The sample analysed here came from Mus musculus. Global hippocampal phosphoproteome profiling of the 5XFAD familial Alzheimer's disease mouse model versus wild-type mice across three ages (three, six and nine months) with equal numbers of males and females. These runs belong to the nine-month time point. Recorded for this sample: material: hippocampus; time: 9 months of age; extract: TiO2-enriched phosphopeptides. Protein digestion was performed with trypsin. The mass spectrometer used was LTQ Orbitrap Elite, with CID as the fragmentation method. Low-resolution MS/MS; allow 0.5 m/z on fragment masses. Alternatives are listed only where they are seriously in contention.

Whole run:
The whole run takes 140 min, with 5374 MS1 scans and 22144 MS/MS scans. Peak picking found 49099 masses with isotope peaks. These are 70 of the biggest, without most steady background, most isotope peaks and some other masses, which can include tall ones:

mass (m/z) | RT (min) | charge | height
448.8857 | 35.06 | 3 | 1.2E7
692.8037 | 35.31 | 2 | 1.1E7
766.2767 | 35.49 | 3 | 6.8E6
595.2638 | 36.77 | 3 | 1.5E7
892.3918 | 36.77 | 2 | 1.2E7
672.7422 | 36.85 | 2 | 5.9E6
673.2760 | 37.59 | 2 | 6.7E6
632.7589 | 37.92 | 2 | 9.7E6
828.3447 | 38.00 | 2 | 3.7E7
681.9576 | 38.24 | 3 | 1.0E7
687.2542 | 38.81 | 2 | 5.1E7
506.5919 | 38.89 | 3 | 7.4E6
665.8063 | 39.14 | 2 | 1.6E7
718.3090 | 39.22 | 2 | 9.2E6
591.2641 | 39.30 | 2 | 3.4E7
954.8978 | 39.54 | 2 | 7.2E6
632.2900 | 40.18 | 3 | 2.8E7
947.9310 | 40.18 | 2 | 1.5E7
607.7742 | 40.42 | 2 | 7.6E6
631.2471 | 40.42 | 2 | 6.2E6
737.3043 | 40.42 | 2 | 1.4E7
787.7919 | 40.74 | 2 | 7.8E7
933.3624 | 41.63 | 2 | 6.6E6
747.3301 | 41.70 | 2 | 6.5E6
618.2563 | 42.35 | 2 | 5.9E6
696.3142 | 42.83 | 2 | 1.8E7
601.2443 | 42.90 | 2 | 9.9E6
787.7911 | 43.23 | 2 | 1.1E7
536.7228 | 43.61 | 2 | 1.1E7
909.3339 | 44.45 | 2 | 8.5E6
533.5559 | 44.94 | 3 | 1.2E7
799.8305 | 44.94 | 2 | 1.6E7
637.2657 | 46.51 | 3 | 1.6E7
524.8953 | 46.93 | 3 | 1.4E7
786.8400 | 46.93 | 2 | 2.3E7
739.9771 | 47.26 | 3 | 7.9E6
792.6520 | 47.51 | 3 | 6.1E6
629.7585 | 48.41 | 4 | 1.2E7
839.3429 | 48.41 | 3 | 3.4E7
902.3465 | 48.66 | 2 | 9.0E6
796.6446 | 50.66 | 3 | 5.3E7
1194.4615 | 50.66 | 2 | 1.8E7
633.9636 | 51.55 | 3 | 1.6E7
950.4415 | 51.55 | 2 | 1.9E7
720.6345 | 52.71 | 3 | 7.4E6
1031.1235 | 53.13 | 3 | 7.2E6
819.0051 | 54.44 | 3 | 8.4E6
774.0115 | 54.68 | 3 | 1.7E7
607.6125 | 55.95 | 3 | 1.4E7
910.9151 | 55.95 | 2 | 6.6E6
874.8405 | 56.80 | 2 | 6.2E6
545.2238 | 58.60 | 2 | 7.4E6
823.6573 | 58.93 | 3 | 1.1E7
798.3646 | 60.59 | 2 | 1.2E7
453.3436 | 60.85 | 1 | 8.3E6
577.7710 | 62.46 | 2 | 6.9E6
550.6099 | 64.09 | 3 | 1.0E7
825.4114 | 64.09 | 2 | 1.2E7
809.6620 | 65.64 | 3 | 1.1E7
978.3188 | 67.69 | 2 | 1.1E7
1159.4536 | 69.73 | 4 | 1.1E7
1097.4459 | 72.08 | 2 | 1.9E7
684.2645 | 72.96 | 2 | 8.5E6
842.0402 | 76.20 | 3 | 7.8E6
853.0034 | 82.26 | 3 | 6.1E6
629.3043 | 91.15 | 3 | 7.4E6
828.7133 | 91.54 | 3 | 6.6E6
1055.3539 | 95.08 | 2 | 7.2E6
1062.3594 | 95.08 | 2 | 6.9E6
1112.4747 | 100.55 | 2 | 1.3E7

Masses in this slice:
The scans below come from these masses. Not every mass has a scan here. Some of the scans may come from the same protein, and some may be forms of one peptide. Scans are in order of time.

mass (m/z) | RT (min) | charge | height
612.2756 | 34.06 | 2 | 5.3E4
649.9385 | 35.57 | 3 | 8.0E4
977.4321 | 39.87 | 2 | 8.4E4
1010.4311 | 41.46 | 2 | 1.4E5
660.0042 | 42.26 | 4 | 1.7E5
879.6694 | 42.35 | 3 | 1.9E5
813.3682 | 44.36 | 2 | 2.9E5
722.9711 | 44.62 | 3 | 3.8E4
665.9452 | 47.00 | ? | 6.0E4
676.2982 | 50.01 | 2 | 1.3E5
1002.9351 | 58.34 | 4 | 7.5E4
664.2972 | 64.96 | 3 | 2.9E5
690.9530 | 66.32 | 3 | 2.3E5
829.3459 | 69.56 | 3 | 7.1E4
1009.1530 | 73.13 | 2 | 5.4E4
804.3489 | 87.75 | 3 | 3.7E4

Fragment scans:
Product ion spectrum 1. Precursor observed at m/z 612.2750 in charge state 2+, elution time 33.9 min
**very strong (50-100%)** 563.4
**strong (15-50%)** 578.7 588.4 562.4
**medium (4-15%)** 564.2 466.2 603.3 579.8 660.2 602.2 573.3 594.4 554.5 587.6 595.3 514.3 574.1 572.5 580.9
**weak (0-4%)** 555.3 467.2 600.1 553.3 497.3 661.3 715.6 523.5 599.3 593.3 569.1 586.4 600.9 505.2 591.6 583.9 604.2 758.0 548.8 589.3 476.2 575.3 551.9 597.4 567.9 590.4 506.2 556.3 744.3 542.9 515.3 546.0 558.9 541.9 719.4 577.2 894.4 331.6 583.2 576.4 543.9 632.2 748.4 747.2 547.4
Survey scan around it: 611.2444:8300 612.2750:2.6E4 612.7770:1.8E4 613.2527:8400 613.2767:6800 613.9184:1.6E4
Best candidate: INSAHGS[+79.9663]DKSK
Confidence: 0.40
Could also be: INS[+79.9663]AHGSDKSK [0.35]; INSAHGSDKS[+79.9663]K [0.10]
The doubt is over which residue is modified.
From: Androglobin (Adgb, G3UZ78)
Fragment ions, assuming the first: b5-H2O 505.2, b6-H2O 562.4, prec-H3PO4++ 563.4

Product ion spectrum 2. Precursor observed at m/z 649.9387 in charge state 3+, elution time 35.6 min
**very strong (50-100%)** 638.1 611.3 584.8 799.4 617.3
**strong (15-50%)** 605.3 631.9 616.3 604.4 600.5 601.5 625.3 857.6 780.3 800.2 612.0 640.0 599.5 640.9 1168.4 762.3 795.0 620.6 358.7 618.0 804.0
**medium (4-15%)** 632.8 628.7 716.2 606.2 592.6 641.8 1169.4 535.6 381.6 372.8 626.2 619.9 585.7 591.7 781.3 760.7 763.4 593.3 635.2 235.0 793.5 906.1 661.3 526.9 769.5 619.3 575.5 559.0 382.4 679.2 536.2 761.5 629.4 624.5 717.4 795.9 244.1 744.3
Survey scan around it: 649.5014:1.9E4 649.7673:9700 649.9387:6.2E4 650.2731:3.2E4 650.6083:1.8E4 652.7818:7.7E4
Best candidate: HPASAQSTPS[+79.9663]STPHAS[+79.9663]PK
Confidence: 0.50
Could also be: HPASAQSTPSST[+79.9663]PHAS[+79.9663]PK [0.30]; HPASAQSTPSS[+79.9663]TPHAS[+79.9663]PK [0.20]
The doubt is over which residue is modified.
From: Putative monooxygenase p33MONOX (P33monox, Q9DBN4)
Fragment ions, assuming the first: b2 235.0, y2 244.1, y6++ 358.7, y10++ 584.8, y17+++ 604.4, b13-H3PO4++ 616.3, prec-H3PO4+++ 617.3, y5 619.3, y11++ 635.2, b7-H2O 661.3, y6 716.2, y6 isotope 717.4, b8-H2O 762.3, b8-H2O isotope 763.4, b8 780.3, b8 isotope 781.3, y7-H2O 799.4, y7-H2O isotope 800.2, b16-H3PO4++ 804.0, y16++ 857.6, y17++ 906.1, y10 1168.4, y10 isotope 1169.4

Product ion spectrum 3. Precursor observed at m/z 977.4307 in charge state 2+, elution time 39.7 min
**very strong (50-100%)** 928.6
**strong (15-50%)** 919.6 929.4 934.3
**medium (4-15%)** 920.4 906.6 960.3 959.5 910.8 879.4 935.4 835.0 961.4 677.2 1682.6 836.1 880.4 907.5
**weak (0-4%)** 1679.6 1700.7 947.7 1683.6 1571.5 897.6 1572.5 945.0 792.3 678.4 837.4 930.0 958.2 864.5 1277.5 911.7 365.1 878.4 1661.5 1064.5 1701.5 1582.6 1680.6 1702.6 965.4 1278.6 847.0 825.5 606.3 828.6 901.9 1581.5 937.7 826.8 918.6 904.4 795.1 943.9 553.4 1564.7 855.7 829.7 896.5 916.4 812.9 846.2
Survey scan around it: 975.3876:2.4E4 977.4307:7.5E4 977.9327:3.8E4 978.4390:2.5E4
Best candidate: not identified

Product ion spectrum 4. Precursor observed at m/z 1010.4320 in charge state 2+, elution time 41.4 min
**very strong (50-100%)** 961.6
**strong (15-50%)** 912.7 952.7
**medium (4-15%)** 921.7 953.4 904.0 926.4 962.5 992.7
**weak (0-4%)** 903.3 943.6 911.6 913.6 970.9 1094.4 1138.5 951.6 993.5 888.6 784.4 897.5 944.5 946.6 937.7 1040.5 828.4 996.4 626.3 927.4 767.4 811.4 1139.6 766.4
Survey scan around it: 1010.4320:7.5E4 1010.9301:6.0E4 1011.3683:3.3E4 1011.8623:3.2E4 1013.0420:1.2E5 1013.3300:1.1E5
Best candidate: NS[+79.9663]LETVGTPDS[+79.9663]GRGRGEK
Confidence: 0.40
Could also be: NSLETVGT[+79.9663]PDS[+79.9663]GRGRGEK [0.30]; NSLET[+79.9663]VGTPDS[+79.9663]GRGRGEK [0.15]
The doubt is over which residue is modified.
From: Synaptotagmin-7 (Syt7, Q9R0N7)
Fragment ions, assuming the first: b6-H3PO4 626.3, b8-H3PO4 784.4, y8-H3PO4 828.4, y8 926.4, y8 isotope 927.4, y9-H3PO4 943.6, y9-H3PO4 isotope 944.5, a9 951.6, prec-H3PO4++ 961.6, b10-H3PO4 996.4, y10-H3PO4 1040.5, b10 1094.4, y10 1138.5, y10 isotope 1139.6

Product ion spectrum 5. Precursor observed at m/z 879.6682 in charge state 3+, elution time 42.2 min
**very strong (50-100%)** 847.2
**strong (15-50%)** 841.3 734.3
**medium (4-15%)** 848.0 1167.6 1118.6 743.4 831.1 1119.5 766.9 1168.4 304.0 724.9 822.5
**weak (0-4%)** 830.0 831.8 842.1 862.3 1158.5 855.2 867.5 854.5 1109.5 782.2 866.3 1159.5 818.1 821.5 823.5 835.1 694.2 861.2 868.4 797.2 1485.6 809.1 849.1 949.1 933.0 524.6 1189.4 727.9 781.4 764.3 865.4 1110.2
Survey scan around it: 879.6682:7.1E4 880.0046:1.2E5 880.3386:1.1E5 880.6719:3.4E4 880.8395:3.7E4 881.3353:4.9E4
Best candidate: [-17.0265]-QLDHES[+79.9663]DDADREDEERSQDER
Confidence: 0.90
From: DmX-like protein 2 (Dmxl2, Q8BPN8)
Fragment ions: y11++ 724.9, y18-H3PO4+++ or b18-H2O+++ 734.3, y18+++ 766.9, y12++ 782.2, y13++ 818.1, prec-H3PO4+++ 847.2, y14-H2O++ 866.3, b19-H3PO4++ 1118.6, b19++ 1167.6, b10 1189.4

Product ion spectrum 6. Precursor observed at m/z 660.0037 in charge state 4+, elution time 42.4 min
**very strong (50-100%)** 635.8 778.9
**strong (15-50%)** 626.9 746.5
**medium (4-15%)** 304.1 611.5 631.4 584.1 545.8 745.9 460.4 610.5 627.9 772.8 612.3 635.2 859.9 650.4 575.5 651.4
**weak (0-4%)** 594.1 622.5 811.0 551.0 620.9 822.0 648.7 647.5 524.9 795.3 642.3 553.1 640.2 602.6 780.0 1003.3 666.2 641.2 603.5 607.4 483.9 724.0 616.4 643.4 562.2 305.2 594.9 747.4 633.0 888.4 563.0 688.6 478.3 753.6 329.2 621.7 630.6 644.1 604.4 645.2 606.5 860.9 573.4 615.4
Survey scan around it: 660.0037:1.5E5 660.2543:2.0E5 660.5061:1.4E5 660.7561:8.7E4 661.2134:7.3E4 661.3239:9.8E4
Best candidate: [-17.0265]-QLDHES[+79.9663]DDADREDEERSQDER
Confidence: 0.95
From: DmX-like protein 2 (Dmxl2, Q8BPN8)
Fragment ions: y2 304.1, y13+++ 545.8, y14+++ or b15-H3PO4+++ 584.1, prec-H3PO4++++ 635.8, b13-H3PO4++ 746.5, b19+++ 778.9, b13++ 795.3, b14-H3PO4++ 811.0, b14++ 859.9, b8 1003.3

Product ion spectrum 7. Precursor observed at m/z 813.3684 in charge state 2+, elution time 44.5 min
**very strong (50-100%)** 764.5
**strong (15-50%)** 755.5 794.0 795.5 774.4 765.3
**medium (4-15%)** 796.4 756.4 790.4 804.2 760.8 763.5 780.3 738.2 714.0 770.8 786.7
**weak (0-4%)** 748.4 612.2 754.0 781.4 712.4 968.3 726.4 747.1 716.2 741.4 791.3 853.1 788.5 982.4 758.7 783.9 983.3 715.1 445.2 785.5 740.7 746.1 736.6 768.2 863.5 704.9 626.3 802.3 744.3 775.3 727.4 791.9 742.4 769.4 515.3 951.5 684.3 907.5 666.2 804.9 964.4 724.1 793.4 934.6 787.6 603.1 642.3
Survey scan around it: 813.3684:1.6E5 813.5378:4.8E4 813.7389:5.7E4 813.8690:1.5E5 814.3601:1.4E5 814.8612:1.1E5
Best candidate: NSLETVGT[+79.9663]PDSGRGR
Confidence: 0.45
Could also be: NSLETVGTPDS[+79.9663]GRGR [0.40]; NS[+79.9663]LETVGTPDSGRGR [0.05]
The doubt is over which residue is modified.
From: Synaptotagmin-7 (Syt7, Q9R0N7)
Fragment ions, assuming the first: prec-H3PO4++ 764.5, prec-H2O++ 804.2, y9 982.4

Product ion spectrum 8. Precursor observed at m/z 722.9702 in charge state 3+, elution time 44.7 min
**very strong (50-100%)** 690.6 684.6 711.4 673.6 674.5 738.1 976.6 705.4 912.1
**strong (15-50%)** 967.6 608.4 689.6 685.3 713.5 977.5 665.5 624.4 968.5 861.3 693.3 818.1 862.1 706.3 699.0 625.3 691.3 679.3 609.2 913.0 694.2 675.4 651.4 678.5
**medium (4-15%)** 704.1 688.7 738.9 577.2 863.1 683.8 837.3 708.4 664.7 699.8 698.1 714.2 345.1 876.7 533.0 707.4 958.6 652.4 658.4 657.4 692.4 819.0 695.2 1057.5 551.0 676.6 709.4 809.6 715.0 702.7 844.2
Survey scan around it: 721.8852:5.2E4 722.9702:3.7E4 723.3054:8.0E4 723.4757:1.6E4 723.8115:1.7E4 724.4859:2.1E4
Best candidate: SQETSC[+57.0215]PSPASSVASHET[+79.9663]PK
Confidence: 0.45
Could also be: SQETSC[+57.0215]PS[+79.9663]PASSVASHETPK [0.30]; SQETSC[+57.0215]PSPASS[+79.9663]VASHETPK [0.05]
The doubt is over which residue is modified.
From: Synergin gamma (Synrg, Q5SV85)
Fragment ions, assuming the first: b3 345.1, y17+++ 608.4, y13++ 689.6, prec-H3PO4+++ 690.6, y5 691.3, y5 isotope 692.4, b6 693.3, y14++ 738.1, y15++ 818.1, y16++ 861.3, y17++ 912.1, y18++ 976.6

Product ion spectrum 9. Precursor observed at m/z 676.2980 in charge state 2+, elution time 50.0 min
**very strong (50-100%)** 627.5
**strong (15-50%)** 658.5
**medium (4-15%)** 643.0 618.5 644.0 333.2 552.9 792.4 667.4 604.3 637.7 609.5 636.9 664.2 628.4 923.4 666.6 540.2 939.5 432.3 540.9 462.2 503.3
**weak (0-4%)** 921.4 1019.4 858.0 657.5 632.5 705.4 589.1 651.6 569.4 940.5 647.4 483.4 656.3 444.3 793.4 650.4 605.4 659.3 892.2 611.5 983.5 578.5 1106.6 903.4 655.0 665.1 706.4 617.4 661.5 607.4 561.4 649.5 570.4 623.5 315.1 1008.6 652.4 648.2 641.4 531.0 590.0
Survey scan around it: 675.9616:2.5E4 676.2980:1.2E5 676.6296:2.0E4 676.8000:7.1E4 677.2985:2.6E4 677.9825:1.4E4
Best candidate: SSAS[+79.9663]FSTTAVSAR
Confidence: 0.90
From: Syntaxin-binding protein 1 (Stxbp1, O08599)
Fragment ions: b4-H3PO4 315.1, y3 333.2, y4 432.3, b5-H3PO4 462.2, y5 503.3, y6 604.3, y6 isotope 605.4, prec-H3PO4++ 627.5, b7-H3PO4 650.4, prec-H2O++ 667.4, y7 705.4, y8 792.4, y8 isotope 793.4, b10-H3PO4 921.4, y9 939.5, y9 isotope 940.5, b10 1019.4

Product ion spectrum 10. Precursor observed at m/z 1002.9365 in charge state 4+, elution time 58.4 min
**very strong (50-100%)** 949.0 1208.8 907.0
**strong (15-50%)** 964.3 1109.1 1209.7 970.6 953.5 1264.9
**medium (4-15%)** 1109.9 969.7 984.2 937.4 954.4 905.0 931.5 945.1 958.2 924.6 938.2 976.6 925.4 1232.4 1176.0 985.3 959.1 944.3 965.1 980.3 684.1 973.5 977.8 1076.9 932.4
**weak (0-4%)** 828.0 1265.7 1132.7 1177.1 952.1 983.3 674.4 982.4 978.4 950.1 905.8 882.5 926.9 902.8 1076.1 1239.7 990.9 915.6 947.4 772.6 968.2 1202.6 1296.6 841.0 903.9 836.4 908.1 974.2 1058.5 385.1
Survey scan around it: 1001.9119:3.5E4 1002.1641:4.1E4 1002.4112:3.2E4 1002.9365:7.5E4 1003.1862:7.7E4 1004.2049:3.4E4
Best candidate: TDPAPMAPPPRGEEEEEEEEDEPVPEAPS[+79.9663]PTQERR with an M+1 precursor
Confidence: 0.60
Could also be: TDPAPMAPPPRGEEEEEEEEDEPVPEAPSPT[+79.9663]QERR with an M+1 precursor [0.05]
The doubt is over which residue is modified.
From: CAP-Gly domain-containing linker protein 3 (Clip3, B9EHT4), if the peptide is right
Fragment ions, assuming the first: b4 385.1, y7 953.5, y7 isotope 954.4, y28+++ 1109.1, y31+++ 1208.8, y33+++ 1264.9

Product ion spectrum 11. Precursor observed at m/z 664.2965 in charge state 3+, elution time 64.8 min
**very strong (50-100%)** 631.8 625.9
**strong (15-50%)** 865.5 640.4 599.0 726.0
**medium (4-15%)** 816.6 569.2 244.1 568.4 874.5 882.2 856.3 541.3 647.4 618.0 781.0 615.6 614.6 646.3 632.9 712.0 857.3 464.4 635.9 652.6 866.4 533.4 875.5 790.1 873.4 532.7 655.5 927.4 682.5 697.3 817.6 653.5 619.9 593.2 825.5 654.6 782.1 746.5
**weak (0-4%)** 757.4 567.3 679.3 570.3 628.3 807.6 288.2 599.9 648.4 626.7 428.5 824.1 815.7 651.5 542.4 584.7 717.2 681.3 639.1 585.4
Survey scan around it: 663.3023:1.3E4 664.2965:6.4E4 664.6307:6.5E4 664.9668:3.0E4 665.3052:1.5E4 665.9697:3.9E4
Best candidate: VEQALSEVAS[+79.9663]SLQS[+79.9663]SAPK
Confidence: 0.50
Could also be: VEQALSEVAS[+79.9663]SLQSS[+79.9663]APK [0.25]; VEQALSEVASS[+79.9663]LQS[+79.9663]SAPK [0.10]; VEQALSEVASS[+79.9663]LQSS[+79.9663]APK [0.05]
The doubt is over which residue is modified.
From: Tetratricopeptide repeat protein 7B (Ttc7b, E9Q6P5)
Fragment ions, assuming the first: y2 244.1, y9++ 532.7, b5 541.3, y10++ 568.4, y5 569.2, y5 isotope 570.3, b12-H3PO4++ 599.0, b6 628.3, prec-H3PO4+++ 631.8, y6 697.3, y13++ 726.0, b7 757.4, b8 856.3, b8 isotope 857.3, b16-H2O++ 865.5, b16++ 874.5, y16++ 882.2, b9 927.4

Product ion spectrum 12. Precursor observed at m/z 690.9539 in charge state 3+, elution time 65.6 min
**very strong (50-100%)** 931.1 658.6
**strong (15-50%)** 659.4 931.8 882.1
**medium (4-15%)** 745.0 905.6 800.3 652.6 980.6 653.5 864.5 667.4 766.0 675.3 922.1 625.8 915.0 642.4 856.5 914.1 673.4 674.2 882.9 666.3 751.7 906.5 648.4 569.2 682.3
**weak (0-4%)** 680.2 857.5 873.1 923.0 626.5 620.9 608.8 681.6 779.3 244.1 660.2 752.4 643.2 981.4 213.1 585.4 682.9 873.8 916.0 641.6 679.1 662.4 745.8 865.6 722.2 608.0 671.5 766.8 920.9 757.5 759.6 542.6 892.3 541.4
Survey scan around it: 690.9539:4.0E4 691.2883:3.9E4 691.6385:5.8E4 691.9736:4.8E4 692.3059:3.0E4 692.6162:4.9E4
Best candidate: VEQALSEVAS[+79.9663]S[+79.9663]LQSS[+79.9663]APK
Confidence: 0.40
Could also be: VEQALSEVAS[+79.9663]S[+79.9663]LQS[+79.9663]SAPK [0.30]
The doubt is over which residue is modified.
From: Tetratricopeptide repeat protein 7B (Ttc7b, E9Q6P5), if the peptide is right
Fragment ions, assuming the first: y2 244.1, b5 541.4, y5 569.2, prec-H3PO4+++ 658.6, y13++ 766.0, b8 856.5, b8 isotope 857.5, b16-H2O++ 905.6

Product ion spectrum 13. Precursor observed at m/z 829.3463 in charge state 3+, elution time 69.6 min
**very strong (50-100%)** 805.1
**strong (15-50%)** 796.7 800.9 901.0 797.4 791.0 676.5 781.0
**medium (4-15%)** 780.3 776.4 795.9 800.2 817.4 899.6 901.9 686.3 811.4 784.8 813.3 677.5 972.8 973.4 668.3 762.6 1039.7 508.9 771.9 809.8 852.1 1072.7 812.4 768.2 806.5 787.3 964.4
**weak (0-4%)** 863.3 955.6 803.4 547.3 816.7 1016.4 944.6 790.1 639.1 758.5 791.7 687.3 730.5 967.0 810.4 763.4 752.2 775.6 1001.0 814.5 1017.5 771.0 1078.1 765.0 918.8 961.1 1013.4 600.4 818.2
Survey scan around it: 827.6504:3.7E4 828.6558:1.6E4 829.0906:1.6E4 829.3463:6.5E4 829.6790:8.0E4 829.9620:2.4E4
Best candidate: EDSPLGSPGS[+79.9663]QPGT[+79.9663]PDEQPVFGK
Confidence: 0.80
Could also be: EDSPLGS[+79.9663]PGSQPGT[+79.9663]PDEQPVFGK [0.10]
The doubt is over which residue is modified.
From: Ermin (Ermn, Q5EBJ4)
Fragment ions, assuming the first: y5 547.3, y12++ 676.5, b7 686.3, b7 isotope 687.3, prec-H3PO4+++ 796.7, y16++ 901.0, y9 1016.4

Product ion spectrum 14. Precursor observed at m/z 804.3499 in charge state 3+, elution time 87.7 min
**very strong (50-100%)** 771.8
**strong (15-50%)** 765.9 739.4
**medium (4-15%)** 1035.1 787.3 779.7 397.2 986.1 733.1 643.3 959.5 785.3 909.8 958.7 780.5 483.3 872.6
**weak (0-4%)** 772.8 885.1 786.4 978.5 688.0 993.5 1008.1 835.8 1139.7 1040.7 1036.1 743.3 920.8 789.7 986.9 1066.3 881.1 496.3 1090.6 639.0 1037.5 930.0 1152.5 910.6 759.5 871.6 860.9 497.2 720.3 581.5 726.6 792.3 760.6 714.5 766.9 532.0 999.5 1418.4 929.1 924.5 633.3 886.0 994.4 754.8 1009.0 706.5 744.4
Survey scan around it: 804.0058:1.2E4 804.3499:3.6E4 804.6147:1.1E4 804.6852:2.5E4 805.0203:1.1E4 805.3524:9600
Best candidate: VGSVLDS[+79.9663]RVS[+79.9663]VDS[+79.9663]NLFVYSK
Confidence: 0.95
From: DmX-like protein 2 (Dmxl2, Q8BPN8)
Fragment ions: y3 397.2, y4 496.3, b10-H3PO4++ 532.0, b12-H3PO4++ 639.0, y5 643.3, b12++ 688.0, b7-H2O 720.3, y6-NH3 739.4, y12++ 759.5, prec-H3PO4+++ 771.8, b15++ 885.1, y15++ 978.5, y16-H3PO4++ 986.1, b9 993.5, b9 isotope 994.4, b17++ 1008.1, y16++ 1035.1, y8 1037.5, b18-H3PO4++ 1040.7, y9 1152.5, y11 1418.4

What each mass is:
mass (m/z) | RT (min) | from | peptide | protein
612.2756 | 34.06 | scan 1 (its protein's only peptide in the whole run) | INSAHGS[+79.9663]DKSK (site uncertain) | Adgb (rests on one peptide)
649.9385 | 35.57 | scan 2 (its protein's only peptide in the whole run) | HPASAQSTPS[+79.9663]STPHAS[+79.9663]PK (site uncertain) | P33monox (rests on one peptide)
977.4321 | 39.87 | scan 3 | unlabelled | -
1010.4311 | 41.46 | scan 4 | NS[+79.9663]LETVGTPDS[+79.9663]GRGRGEK (site uncertain) | Syt7
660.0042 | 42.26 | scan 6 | [-17.0265]-QLDHES[+79.9663]DDADREDEERSQDER | Dmxl2
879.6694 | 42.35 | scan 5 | [-17.0265]-QLDHES[+79.9663]DDADREDEERSQDER | Dmxl2
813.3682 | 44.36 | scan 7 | NSLETVGT[+79.9663]PDSGRGR (site uncertain) | Syt7
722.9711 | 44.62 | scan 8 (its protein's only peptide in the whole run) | SQETSC[+57.0215]PSPASSVASHET[+79.9663]PK (site uncertain) | Synrg (rests on one peptide)
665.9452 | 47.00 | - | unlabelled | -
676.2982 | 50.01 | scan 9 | SSAS[+79.9663]FSTTAVSAR | Stxbp1
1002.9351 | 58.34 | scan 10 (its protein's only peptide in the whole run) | TDPAPMAPPPRGEEEEEEEEDEPVPEAPS[+79.9663]PTQERR with an M+1 precursor (uncertain) | Clip3, if the peptide is right (rests on one peptide)
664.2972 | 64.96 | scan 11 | VEQALSEVAS[+79.9663]SLQS[+79.9663]SAPK (site uncertain) | Ttc7b
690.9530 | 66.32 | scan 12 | VEQALSEVAS[+79.9663]S[+79.9663]LQSS[+79.9663]APK (only a guess) | Ttc7b, if the peptide is right
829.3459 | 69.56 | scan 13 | EDSPLGSPGS[+79.9663]QPGT[+79.9663]PDEQPVFGK (site uncertain) | Ermn
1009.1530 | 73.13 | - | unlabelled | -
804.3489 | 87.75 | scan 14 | VGSVLDS[+79.9663]RVS[+79.9663]VDS[+79.9663]NLFVYSK | Dmxl2

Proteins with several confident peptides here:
- Scans 4 and 7: 2 peptides of Synaptotagmin-7 (Syt7, Q9R0N7). These scans cover residues 51-68 of its 403 residues.
- Scans 5, 6 and 14: 2 peptides of DmX-like protein 2 (Dmxl2, Q8BPN8). These scans cover residues 418-438 and 1132-1151 of its 3032 residues.